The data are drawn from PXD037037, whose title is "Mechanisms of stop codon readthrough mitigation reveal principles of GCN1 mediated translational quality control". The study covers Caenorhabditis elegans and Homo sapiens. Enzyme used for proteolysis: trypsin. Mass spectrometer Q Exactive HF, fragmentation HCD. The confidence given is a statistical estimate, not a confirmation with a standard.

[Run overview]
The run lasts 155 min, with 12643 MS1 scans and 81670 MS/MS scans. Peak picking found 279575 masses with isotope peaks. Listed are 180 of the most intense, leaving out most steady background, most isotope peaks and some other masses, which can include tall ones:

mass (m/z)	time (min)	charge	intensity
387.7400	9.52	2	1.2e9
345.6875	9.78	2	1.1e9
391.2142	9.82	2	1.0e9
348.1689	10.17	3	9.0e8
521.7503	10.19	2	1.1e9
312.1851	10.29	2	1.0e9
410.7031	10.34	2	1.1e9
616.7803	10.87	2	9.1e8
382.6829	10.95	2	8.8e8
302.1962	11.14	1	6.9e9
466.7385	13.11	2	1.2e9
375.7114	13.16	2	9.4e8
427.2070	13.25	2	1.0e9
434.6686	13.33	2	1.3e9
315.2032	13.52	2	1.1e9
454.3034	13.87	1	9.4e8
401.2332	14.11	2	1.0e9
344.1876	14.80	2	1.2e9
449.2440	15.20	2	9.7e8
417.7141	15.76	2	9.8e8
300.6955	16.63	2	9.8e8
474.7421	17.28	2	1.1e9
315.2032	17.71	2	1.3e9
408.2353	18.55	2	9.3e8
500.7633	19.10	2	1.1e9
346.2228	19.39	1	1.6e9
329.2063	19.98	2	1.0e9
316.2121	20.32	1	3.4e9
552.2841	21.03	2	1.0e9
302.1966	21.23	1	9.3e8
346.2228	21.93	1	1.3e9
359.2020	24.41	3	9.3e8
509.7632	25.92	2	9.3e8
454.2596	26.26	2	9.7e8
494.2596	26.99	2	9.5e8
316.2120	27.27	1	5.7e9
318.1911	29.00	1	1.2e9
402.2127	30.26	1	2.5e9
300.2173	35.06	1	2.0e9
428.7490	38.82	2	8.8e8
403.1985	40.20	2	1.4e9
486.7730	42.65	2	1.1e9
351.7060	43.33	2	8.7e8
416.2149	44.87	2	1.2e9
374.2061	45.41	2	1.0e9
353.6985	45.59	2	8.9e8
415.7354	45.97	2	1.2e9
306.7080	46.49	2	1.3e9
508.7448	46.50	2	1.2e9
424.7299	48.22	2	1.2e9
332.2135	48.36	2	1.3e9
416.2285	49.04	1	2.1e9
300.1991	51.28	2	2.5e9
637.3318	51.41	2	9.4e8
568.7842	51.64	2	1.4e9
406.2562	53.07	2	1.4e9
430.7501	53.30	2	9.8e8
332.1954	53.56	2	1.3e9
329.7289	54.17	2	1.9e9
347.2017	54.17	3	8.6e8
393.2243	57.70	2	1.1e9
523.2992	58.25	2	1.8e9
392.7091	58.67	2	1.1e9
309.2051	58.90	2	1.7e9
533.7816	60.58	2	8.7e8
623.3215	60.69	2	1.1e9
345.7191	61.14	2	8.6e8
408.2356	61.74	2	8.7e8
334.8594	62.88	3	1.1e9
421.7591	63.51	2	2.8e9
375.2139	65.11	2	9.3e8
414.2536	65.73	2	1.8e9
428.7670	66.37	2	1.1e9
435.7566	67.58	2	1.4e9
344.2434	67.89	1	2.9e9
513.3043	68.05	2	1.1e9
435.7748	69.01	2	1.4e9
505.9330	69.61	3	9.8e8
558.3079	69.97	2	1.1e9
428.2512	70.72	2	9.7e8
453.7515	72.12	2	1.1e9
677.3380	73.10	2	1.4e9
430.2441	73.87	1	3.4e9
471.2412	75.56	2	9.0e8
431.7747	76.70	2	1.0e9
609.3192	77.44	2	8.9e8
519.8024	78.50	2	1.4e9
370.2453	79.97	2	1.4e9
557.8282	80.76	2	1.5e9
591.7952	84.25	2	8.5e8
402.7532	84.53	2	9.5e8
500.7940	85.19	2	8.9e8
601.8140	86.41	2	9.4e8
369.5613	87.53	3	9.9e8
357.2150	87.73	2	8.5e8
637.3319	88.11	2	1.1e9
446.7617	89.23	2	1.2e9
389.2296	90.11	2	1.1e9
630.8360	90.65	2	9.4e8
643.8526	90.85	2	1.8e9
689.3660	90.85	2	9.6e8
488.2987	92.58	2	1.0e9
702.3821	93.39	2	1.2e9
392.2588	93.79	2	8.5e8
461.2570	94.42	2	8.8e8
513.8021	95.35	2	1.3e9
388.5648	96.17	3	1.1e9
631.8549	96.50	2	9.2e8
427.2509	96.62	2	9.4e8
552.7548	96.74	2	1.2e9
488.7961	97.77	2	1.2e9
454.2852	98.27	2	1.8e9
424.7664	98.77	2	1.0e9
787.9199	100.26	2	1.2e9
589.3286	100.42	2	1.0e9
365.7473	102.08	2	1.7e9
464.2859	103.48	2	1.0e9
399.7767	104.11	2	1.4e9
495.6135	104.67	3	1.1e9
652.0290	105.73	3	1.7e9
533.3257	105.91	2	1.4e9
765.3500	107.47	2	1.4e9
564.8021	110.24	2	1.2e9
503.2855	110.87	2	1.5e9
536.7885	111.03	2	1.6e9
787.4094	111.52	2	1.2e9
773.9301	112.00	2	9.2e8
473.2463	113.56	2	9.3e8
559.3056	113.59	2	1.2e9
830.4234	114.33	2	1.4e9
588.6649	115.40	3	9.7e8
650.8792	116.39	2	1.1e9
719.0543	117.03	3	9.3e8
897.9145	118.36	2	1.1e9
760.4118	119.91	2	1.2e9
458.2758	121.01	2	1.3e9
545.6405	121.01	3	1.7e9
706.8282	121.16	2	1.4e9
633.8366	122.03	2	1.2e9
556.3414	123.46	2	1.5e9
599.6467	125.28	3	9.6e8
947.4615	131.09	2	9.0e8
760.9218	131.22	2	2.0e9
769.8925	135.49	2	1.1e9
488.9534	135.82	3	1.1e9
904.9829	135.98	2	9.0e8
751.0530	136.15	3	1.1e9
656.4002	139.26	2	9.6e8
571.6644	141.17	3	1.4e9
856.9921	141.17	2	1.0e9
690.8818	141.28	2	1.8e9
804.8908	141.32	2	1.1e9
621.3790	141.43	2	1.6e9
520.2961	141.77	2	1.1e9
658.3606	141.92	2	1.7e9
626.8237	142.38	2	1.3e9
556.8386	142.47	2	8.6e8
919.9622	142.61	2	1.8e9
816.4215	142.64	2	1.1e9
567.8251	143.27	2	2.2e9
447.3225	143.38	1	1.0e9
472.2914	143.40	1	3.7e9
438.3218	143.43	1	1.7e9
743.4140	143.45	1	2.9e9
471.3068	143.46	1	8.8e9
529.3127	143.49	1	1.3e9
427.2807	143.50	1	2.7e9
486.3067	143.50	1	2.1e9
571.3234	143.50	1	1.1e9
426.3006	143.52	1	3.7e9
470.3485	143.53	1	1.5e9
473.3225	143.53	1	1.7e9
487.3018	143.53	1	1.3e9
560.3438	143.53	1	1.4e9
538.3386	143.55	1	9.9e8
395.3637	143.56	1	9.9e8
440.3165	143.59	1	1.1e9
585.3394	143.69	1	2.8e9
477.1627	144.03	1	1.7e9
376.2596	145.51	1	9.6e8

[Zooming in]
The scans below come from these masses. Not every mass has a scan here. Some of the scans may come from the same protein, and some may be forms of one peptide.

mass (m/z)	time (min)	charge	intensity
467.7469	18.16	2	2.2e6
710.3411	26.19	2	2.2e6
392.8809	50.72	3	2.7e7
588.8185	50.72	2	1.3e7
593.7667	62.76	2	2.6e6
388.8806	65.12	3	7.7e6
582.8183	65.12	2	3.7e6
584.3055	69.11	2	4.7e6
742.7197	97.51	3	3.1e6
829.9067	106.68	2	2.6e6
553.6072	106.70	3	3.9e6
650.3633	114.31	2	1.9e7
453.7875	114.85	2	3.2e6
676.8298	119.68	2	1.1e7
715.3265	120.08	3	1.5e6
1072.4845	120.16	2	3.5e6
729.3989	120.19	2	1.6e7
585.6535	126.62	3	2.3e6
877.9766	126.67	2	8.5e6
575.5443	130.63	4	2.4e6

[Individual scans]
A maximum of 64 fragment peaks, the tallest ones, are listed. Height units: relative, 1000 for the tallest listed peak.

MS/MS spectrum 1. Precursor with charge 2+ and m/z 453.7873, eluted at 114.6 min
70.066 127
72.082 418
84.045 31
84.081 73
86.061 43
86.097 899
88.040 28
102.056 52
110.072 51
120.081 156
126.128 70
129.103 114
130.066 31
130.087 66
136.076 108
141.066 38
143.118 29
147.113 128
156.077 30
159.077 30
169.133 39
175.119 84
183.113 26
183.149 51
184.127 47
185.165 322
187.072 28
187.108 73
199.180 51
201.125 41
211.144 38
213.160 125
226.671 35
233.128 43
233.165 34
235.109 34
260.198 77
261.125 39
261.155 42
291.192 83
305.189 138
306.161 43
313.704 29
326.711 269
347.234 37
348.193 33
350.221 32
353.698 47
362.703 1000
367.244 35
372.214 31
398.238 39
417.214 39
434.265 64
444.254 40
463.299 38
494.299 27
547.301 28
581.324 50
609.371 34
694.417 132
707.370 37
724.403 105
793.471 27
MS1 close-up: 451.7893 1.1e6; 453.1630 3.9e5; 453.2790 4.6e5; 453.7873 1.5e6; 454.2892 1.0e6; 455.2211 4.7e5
Best match: IVLFSSLK
Confidence in the match: near certain
Annotated peaks: 72.082 = V immonium | 84.081 = K-NH3 immonium | 86.097 = L/I immonium | 120.081 = F immonium | 129.103 = y1-H2O | 130.087 = y1-NH3 | 147.113 = y1 | 183.113 = int(SL-H2O) | 185.165 = a2 | 201.125 = int(SL) | 213.160 = b2 | 235.109 = int(FS) | 260.198 = y2 | 347.234 = y3 | 348.193 = int(LFS) | 434.265 = y4 | 581.324 = y5 | 694.417 = y6 | 793.471 = y7

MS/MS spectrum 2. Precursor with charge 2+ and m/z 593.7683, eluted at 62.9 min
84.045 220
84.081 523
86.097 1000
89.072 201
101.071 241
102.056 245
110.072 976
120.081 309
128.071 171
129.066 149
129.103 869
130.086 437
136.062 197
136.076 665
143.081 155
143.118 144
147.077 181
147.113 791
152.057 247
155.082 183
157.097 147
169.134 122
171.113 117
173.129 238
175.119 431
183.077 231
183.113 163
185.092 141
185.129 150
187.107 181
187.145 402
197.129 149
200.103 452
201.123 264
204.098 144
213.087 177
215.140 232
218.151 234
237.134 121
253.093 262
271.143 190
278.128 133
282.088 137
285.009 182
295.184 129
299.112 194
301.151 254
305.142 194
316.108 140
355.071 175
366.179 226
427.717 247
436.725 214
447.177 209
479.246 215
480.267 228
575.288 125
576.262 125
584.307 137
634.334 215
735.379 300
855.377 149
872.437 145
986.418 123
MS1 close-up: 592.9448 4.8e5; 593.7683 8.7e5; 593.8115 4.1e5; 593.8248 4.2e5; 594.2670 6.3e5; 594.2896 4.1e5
Best match: VTMC(cam)EYEVR
Confidence in the match: very likely
Annotated peaks: 84.045 = E-H2O immonium | 102.056 = E immonium | 136.076 = Y immonium | 173.129 = a2 | 175.119 = y1 | 183.113 = b2-H2O | 201.123 = b2 | 855.377 = y6 | 986.418 = y7

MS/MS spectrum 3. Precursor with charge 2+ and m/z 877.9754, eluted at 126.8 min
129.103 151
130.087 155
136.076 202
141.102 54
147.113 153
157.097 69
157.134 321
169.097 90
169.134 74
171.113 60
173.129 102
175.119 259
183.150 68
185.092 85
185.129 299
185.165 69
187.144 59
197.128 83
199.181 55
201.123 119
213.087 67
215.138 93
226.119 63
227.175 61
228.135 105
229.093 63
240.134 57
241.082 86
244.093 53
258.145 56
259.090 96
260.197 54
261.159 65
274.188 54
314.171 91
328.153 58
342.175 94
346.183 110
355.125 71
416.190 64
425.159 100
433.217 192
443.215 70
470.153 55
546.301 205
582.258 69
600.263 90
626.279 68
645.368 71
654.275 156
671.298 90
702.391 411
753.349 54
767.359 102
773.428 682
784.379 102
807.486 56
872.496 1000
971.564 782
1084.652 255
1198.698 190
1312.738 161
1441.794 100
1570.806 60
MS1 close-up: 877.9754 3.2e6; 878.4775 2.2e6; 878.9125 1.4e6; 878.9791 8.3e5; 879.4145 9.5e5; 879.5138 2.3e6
Best match: AIEENNLVVAGVLSGNR
Confidence in the match: near certain
Annotated peaks: 129.103 = int(GV-CO) | 157.097 = int(GV) | 157.134 = a2 | 171.113 = int(VA) | 173.129 = int(LS-CO) | 175.119 = y1 | 185.129 = b2 | 201.123 = int(LS) | 228.135 = int(NL) | 229.093 = int(NN) | 240.134 = int(LSG-H2O) | 244.093 = int(EN) | 258.145 = int(LSG) | 314.171 = b3 | 342.175 = int(NNL) | 346.183 = y3 | 416.190 = y4-NH3 | 433.217 = y4 | 443.215 = b4 | 546.301 = y5 | 645.368 = y6 | 654.275 = b6-NH3 | 671.298 = b6 | 702.391 = y7 | 767.359 = b7-NH3 | 773.428 = y8 | 784.379 = b7 | 872.496 = y9 | 971.564 = y10 | 1084.652 = y11 | 1198.698 = y12 | 1312.738 = y13 | 1441.794 = y14 | 1570.806 = y15

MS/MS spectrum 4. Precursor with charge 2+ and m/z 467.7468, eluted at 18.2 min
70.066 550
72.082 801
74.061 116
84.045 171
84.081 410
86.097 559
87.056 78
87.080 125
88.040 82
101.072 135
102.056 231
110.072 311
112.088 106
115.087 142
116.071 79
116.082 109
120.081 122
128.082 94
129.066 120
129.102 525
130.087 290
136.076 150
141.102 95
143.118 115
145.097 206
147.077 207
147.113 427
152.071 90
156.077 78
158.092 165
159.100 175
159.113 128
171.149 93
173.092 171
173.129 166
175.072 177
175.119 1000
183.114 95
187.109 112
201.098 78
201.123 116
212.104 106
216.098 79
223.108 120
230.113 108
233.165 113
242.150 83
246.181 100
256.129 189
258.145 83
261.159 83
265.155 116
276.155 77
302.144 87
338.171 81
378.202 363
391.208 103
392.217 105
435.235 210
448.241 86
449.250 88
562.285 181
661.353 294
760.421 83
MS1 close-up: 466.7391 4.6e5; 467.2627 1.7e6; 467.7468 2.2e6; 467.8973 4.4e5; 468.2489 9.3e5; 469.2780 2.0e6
Best match: SSVVNTAEK
Confidence in the match: near certain
Annotated peaks: 72.082 = V immonium | 74.061 = T immonium | 84.045 = E-H2O immonium | 84.081 = K-NH3 immonium | 87.056 = N immonium | 102.056 = E immonium | 129.102 = y1-H2O | 130.087 = y1-NH3 | 147.077 = a2 | 147.113 = y1 | 175.072 = b2 | 256.129 = b3-H2O | 258.145 = y2-H2O | 276.155 = y2 | 448.241 = y4 | 562.285 = y5 | 661.353 = y6 | 760.421 = y7

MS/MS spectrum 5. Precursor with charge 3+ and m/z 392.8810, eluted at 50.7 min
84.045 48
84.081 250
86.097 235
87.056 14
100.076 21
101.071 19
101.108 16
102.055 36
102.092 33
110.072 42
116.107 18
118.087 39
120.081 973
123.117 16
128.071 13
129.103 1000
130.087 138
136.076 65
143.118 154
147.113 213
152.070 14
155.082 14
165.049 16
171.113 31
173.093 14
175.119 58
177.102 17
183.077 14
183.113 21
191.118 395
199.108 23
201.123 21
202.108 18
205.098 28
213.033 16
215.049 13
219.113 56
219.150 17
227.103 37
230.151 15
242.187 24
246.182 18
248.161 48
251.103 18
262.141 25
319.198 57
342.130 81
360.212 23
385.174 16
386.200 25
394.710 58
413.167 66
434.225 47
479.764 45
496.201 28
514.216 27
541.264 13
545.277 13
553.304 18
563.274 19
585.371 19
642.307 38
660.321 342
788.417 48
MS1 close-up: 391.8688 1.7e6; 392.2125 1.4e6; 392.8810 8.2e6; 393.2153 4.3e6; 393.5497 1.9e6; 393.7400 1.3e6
Best match: AFGLKPEDATK
Confidence in the match: near certain
Annotated peaks: 84.045 = E-H2O immonium | 84.081 = K-NH3 immonium | 86.097 = L/I immonium | 101.108 = K immonium | 102.055 = E immonium | 120.081 = F immonium | 129.103 = y1-H2O | 130.087 = y1-NH3 | 143.118 = int(GL-CO) | 147.113 = y1 | 155.082 = int(AT-H2O) | 171.113 = int(GL) | 173.093 = int(AT) | 177.102 = int(FG-CO) | 191.118 = a2 | 199.108 = int(PE-CO) | 205.098 = int(FG) | 219.113 = b2 | 227.103 = int(PE) | 230.151 = y2-H2O | 242.187 = int(LK) | 248.161 = y2 | 319.198 = y3 | 342.130 = int(PED) | 386.200 = y7-NH3^2+ | 394.710 = y7^2+ | 413.167 = int(PEDA) | 434.225 = y4 | 479.764 = y9^2+ | 514.216 = int(PEDAT) | 553.304 = y10^2+ | 642.307 = y6-H2O | 660.321 = y6 | 788.417 = y7

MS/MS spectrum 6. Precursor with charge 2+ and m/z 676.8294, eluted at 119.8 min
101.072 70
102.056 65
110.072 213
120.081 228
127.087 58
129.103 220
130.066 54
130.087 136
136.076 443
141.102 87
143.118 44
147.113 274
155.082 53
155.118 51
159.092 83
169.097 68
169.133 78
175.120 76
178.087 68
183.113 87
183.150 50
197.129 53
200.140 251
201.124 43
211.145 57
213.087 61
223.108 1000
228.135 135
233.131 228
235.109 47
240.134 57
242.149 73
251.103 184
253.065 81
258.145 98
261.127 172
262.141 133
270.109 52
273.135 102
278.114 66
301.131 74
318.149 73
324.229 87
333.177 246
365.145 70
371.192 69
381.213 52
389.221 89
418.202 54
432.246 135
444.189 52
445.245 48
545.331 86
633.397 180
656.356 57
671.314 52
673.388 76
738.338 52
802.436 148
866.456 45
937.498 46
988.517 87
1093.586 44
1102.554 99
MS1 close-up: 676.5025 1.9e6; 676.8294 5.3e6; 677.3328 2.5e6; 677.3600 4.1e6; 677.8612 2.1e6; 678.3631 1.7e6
Best match: SYNWEQLVADK
Confidence in the match: near certain
Annotated peaks: 101.072 = Q immonium | 102.056 = E immonium | 129.103 = y1-H2O | 130.087 = y1-NH3 | 136.076 = Y immonium | 147.113 = y1 | 159.092 = W immonium | 223.108 = a2 | 242.149 = int(QL) | 251.103 = b2 | 262.141 = y2 | 273.135 = int(NW-CO) | 278.114 = int(YN) | 301.131 = int(NW) | 333.177 = y3 | 365.145 = b3 | 371.192 = int(EQL) | 432.246 = y4 | 444.189 = int(WEQ) | 545.331 = y5 | 656.356 = y6-NH3 | 673.388 = y6 | 802.436 = y7 | 988.517 = y8 | 1102.554 = y9

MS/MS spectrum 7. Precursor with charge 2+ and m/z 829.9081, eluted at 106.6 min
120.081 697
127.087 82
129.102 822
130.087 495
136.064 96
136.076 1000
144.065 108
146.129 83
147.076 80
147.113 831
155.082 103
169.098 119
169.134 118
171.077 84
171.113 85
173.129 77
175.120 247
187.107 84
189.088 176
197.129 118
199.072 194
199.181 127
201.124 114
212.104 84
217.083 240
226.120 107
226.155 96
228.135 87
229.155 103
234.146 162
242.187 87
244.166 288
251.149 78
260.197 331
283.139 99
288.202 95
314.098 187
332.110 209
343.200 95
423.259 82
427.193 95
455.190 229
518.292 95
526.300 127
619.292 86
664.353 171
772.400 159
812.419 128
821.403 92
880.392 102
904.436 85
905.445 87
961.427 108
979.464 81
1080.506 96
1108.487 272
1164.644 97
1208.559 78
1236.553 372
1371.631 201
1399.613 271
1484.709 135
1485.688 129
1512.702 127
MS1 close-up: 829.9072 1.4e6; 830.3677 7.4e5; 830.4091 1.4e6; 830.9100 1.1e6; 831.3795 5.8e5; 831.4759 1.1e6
Best match: DTDYTQRVEQYLK
Confidence in the match: near certain
Annotated peaks: 129.102 = y1-H2O | 130.087 = y1-NH3 | 136.076 = Y immonium | 147.113 = y1 | 189.088 = a2 | 199.072 = b2-H2O | 217.083 = b2 | 242.187 = y2-H2O | 260.197 = y2 | 314.098 = b3-H2O | 332.110 = b3 | 423.259 = y3 | 664.353 = y10^2+ | 772.400 = y12^2+ | 821.403 = precursor-NH3^2+ | 880.392 = b7 | 961.427 = b8-H2O | 979.464 = b8 | 1080.506 = a9 | 1108.487 = b9 | 1164.644 = y9 | 1208.559 = a10 | 1236.553 = b10 | 1399.613 = b11 | 1484.709 = a12 | 1512.702 = b12

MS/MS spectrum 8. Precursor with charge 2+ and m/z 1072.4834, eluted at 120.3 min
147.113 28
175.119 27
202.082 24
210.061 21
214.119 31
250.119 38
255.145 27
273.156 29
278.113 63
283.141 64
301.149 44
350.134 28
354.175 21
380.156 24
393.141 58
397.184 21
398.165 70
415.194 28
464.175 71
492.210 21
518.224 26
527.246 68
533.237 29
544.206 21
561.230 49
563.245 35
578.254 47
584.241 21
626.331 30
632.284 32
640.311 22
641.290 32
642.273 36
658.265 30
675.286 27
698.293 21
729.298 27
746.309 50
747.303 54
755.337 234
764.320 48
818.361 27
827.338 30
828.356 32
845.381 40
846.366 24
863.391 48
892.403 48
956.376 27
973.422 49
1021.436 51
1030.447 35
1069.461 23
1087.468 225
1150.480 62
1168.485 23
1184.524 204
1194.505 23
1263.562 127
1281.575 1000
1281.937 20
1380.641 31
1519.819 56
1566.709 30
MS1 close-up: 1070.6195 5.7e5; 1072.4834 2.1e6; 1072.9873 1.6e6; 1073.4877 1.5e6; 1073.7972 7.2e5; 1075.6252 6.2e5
Best match: GGSVNYDAVPPGGPSFDHEEL
Confidence in the match: near certain
Annotated peaks: 202.082 = b3 | 214.119 = int(VN) | 250.119 = int(NY-CO) | 273.156 = a4 | 278.113 = int(NY) | 283.141 = b4-H2O | 301.149 = b4 | 350.134 = int(YDA) | 393.141 = int(NYD) | 397.184 = b5-H2O | 398.165 = b5-NH3 | 415.194 = b5 | 464.175 = int(NYDA) | 492.210 = int(VNYD) | 527.246 = y4 | 561.230 = b6-NH3 | 578.254 = b6 | 632.284 = y12-H2O^2+ | 641.290 = y12^2+ | 642.273 = y5 | 746.309 = b8-H2O | 764.320 = b8 | 845.381 = b9-H2O | 846.366 = b9-NH3 | 863.391 = b9 | 973.422 = y8 | 1030.447 = y9 | 1069.461 = y10-H2O | 1087.468 = y10 | 1184.524 = y11 | 1263.562 = y12-H2O | 1281.575 = y12 | 1380.641 = y13 | 1566.709 = y15

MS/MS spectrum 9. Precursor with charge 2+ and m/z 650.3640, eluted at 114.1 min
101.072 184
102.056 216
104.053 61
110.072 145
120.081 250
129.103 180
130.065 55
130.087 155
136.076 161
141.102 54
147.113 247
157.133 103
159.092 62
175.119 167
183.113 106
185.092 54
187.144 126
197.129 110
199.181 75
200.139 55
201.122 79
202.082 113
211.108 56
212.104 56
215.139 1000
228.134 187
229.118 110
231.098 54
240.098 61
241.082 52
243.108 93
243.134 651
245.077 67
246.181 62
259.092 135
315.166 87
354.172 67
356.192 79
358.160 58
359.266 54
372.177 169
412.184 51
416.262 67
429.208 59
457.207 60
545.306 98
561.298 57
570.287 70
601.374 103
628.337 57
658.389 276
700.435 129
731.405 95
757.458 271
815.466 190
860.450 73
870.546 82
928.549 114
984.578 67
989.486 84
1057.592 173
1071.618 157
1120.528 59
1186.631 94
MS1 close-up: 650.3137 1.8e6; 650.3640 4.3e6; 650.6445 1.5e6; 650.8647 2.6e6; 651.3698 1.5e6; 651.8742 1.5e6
Best match: IEELDVNQLVK
Confidence in the match: near certain
Annotated peaks: 101.072 = Q immonium | 102.056 = E immonium | 129.103 = y1-H2O | 130.087 = y1-NH3 | 147.113 = y1 | 215.139 = a2 | 243.134 = b2 | 246.181 = y2 | 354.172 = b3-H2O | 356.192 = int(NQL) | 358.160 = int(ELD) | 359.266 = y3 | 372.177 = b3 | 457.207 = int(DVNQ) | 601.374 = y5 | 700.435 = y6 | 815.466 = y7 | 928.549 = y8 | 1057.592 = y9 | 1186.631 = y10
Probably co-isolated: LEQTLDEMEEAVEREK/3 at m/z 650.31, with 561.298 = y4 | 731.405 = y6 | 860.450 = y7 | 989.486 = y8 | 1120.528 = y9

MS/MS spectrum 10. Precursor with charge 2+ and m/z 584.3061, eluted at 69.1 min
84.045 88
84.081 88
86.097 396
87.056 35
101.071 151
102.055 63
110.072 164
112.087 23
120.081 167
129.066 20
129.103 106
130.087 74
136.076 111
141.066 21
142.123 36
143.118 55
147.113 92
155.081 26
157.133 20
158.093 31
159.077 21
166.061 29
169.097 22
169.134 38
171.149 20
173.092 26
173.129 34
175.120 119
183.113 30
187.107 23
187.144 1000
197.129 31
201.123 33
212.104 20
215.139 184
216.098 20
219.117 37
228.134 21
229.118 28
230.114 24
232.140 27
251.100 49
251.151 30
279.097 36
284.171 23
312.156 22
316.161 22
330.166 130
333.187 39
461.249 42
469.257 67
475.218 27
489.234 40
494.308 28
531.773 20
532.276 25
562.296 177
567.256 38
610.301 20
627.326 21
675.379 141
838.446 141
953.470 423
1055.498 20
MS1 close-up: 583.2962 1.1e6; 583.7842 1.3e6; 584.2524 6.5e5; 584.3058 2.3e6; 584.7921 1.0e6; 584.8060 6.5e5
Best match: TIDYLTQTGR
Confidence in the match: near certain
Annotated peaks: 84.045 = Q-NH3 immonium | 86.097 = L/I immonium | 101.071 = Q immonium | 112.087 = R-NH3 immonium | 136.076 = Y immonium | 141.066 = int(TG-H2O) | 158.093 = y1-NH3 | 159.077 = int(TG) | 175.120 = y1 | 187.144 = a2 | 197.129 = b2-H2O | 201.123 = int(ID-CO) | 212.104 = int(TQ-H2O) | 215.139 = b2 | 229.118 = int(ID) | 230.114 = int(TQ) | 232.140 = y2 | 279.097 = int(DY) | 312.156 = b3-H2O | 316.161 = y3-NH3 | 330.166 = b3 | 333.187 = y3 | 461.249 = y4 | 475.218 = b4-H2O | 562.296 = y5 | 675.379 = y6 | 838.446 = y7 | 953.470 = y8

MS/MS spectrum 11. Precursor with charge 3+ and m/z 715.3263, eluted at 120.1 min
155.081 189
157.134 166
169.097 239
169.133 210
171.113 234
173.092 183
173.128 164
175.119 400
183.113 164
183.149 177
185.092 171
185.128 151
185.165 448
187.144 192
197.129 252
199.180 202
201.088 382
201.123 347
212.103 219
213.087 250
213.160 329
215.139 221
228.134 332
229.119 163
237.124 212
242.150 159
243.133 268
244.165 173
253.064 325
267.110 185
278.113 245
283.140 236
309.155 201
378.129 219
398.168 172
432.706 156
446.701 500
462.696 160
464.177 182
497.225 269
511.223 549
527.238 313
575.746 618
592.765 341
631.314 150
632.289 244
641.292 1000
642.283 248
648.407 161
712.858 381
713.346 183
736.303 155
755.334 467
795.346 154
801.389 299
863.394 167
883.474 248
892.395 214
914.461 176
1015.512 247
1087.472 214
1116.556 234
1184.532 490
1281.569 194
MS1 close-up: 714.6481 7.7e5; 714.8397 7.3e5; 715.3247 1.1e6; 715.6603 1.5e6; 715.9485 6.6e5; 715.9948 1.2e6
The same neutral mass as scan 8, at another charge and at about the same time. Recurring here: that scan's b9, y4, y5, y10, y11, y12 and y12^2+.
Best match: GGSVNYDAVPPGGPSFDHEEL
Confidence in the match: very likely
Annotated peaks: 212.103 = int(PGG) | 243.133 = y2-H2O | 283.140 = b4-H2O | 309.155 = int(PPGG) | 398.168 = b5-NH3 | 464.177 = int(NYDA) | 527.238 = y4 | 592.765 = y11^2+ | 632.289 = y12-H2O^2+ | 641.292 = y12^2+ | 642.283 = y5 | 863.394 = b9 | 1087.472 = y10 | 1184.532 = y11 | 1281.569 = y12

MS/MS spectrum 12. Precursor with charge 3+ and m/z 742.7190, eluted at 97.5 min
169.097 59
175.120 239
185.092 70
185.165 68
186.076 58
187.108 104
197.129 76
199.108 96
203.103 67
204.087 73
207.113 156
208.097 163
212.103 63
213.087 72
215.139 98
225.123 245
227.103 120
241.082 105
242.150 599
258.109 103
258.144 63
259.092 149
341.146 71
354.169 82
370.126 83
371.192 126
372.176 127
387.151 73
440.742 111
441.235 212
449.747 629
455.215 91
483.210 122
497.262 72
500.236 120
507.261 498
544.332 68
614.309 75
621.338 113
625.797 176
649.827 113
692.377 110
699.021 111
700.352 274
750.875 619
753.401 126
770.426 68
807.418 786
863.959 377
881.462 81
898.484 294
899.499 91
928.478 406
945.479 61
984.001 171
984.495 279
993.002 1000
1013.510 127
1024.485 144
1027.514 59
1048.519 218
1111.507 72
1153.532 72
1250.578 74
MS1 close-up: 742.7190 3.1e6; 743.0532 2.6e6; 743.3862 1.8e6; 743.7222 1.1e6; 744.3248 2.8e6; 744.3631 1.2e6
Best match: LQEEILTTAVDDQPENVRR
Confidence in the match: near certain
Annotated peaks: 175.120 = y1 | 185.092 = int(TT-H2O) | 197.129 = int(LT-H2O) | 199.108 = int(PE-CO) | 203.103 = int(TT) | 215.139 = int(LT) | 225.123 = b2-NH3 | 227.103 = int(PE) | 241.082 = int(EE-H2O) | 242.150 = b2 | 258.109 = int(QE) | 259.092 = int(EE) | 341.146 = int(DQP) | 354.169 = b3-NH3 | 371.192 = b3 | 372.176 = int(EEI) | 387.151 = int(QEE) | 440.742 = y7-H2O^2+ | 441.235 = y7-NH3^2+ | 449.747 = y7^2+ | 483.210 = b4-NH3 | 500.236 = b4 | 507.261 = y8^2+ | 544.332 = y4 | 614.309 = y10^2+ | 649.827 = y11^2+ | 700.352 = y12^2+ | 750.875 = y13^2+ | 753.401 = y6-NH3 | 770.426 = y6 | 807.418 = y14^2+ | 863.959 = y15^2+ | 881.462 = y7-NH3 | 898.484 = y7 | 928.478 = y16^2+ | 984.001 = y17-H2O^2+ | 984.495 = y17-NH3^2+ | 993.002 = y17^2+ | 1013.510 = y8 | 1048.519 = y18-NH3^2+ | 1111.507 = y9-NH3
Probably co-isolated: SFPENSMAGFAQAK/2 at m/z 742.85, with 621.338 = y6 | 692.377 = y7 | 1024.485 = y10 | 1153.532 = y11 | 1250.578 = y12

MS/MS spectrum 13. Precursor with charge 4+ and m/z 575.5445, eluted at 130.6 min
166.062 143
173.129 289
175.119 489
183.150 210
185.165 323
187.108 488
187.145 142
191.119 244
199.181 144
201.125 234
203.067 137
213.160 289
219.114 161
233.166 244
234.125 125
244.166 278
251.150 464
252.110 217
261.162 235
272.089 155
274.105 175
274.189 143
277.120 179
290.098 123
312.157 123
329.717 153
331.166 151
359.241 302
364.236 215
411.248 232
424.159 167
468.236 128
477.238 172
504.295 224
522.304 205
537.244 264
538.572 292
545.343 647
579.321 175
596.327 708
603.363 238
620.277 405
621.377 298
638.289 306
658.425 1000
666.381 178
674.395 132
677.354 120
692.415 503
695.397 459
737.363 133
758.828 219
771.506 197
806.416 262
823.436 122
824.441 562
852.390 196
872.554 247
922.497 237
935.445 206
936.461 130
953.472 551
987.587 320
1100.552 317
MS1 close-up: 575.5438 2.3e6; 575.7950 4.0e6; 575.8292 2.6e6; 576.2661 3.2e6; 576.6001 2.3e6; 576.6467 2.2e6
Best match: IHLGTVAFSSDAFEEVGQHVR
Confidence in the match: near certain
Annotated peaks: 175.119 = y1 | 251.150 = b2 | 272.089 = int(SSD-H2O) | 274.105 = int(SDA) | 274.189 = y2 | 290.098 = int(SSD) | 364.236 = b3 | 411.248 = y3 | 468.236 = y8-H2O^2+ | 477.238 = y8^2+ | 504.295 = b5-H2O | 522.304 = b5 | 596.327 = y5 | 603.363 = b6-H2O | 621.377 = b6 | 674.395 = b7-H2O | 692.415 = b7 | 695.397 = y6 | 806.416 = y7-H2O | 824.441 = y7 | 936.461 = y8-NH3 | 953.472 = y8 | 1100.552 = y9

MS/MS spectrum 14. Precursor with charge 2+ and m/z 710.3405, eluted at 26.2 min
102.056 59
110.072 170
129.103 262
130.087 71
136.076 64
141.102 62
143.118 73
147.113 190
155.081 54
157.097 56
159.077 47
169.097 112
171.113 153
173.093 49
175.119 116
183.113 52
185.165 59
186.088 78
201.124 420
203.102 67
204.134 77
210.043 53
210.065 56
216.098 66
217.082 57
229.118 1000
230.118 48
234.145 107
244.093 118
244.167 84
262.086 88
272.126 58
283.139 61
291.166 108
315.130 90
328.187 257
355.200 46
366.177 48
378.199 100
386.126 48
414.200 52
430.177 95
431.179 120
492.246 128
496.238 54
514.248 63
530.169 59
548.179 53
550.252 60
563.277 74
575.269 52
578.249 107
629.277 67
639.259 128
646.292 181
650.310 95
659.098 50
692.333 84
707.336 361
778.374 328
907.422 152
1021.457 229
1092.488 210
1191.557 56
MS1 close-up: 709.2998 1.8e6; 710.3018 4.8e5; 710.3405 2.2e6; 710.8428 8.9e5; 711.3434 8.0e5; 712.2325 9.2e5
Best match: VEVANEAGSANSSGK
Confidence in the match: near certain
Annotated peaks: 102.056 = E immonium | 129.103 = y1-H2O | 130.087 = y1-NH3 | 143.118 = int(VA-CO) | 147.113 = y1 | 159.077 = int(SA) | 171.113 = int(VA) | 186.088 = int(AN) | 201.124 = a2 | 204.134 = y2 | 216.098 = int(AGS) | 229.118 = b2 | 244.093 = int(NE) | 291.166 = y3 | 315.130 = int(ANE) | 328.187 = b3 | 378.199 = y4 | 414.200 = int(EVAN) | 492.246 = y5 | 496.238 = b5-NH3 | 563.277 = y6 | 650.310 = y7 | 707.336 = y8 | 778.374 = y9 | 907.422 = y10 | 1021.457 = y11 | 1092.488 = y12 | 1191.557 = y13

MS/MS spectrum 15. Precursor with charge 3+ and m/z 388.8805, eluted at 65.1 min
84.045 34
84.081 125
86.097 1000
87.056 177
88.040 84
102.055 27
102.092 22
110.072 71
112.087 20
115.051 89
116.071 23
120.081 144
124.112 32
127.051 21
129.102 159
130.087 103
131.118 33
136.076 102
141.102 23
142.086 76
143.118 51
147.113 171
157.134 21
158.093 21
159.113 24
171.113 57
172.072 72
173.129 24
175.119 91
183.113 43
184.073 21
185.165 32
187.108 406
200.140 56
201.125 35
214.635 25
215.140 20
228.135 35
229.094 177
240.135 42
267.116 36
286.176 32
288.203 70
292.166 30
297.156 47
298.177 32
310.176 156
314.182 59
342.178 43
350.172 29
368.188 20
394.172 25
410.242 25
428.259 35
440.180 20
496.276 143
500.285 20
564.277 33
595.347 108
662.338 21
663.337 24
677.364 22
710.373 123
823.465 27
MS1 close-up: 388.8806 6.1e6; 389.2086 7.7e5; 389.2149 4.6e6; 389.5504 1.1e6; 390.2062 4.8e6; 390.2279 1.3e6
Best match: NGGILQYMIR
Confidence in the match: near certain
Annotated peaks: 84.045 = Q-NH3 immonium | 86.097 = L/I immonium | 87.056 = a1 | 112.087 = R-NH3 immonium | 136.076 = Y immonium | 158.093 = y1-NH3 | 172.072 = b2 | 175.119 = y1 | 228.135 = int(GGI) | 229.094 = b3 | 288.203 = y2 | 314.182 = a4 | 342.178 = b4 | 710.373 = y5 | 823.465 = y6

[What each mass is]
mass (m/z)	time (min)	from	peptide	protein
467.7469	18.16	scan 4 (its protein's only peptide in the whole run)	SSVVNTAEK	D2023.4 (rests on one peptide)
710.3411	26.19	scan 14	VEVANEAGSANSSGK	unc-89
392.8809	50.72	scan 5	AFGLKPEDATK	aco-1
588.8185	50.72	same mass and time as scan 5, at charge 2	AFGLKPEDATK	aco-1
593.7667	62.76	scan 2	VTMC(cam)EYEVR	inx-12
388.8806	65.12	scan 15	NGGILQYMIR	aco-1
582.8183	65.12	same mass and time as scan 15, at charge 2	NGGILQYMIR	aco-1
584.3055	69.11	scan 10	TIDYLTQTGR	aco-1
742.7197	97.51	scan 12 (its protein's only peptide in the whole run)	LQEEILTTAVDDQPENVRR	F37A4.1 (rests on one peptide)
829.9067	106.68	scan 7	DTDYTQRVEQYLK	aco-1
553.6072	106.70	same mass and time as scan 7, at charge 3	DTDYTQRVEQYLK	aco-1
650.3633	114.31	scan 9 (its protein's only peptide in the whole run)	IEELDVNQLVK	pas-7 (rests on one peptide)
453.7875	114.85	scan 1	IVLFSSLK	atgp-1
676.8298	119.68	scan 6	SYNWEQLVADK	inx-12
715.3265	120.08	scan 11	GGSVNYDAVPPGGPSFDHEEL	dct-18
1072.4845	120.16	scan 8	GGSVNYDAVPPGGPSFDHEEL	dct-18
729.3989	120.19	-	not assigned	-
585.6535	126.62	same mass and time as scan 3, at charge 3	AIEENNLVVAGVLSGNR	aco-1
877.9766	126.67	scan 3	AIEENNLVVAGVLSGNR	aco-1
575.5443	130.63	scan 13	IHLGTVAFSSDAFEEVGQHVR	tat-5

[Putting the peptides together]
- Scans 2 and 6: 2 peptides of Innexin-12 (inx-12, O01634). These scans cover residues 87-97 and 253-261 of its 408 residues.
- Scans 3, 5, 7, 10 and 15: 5 peptides of Cytoplasmic aconitate hydratase (aco-1, Q23500). These scans cover residues 315-337, 400-410, 519-535 and 874-883 of its 887 residues.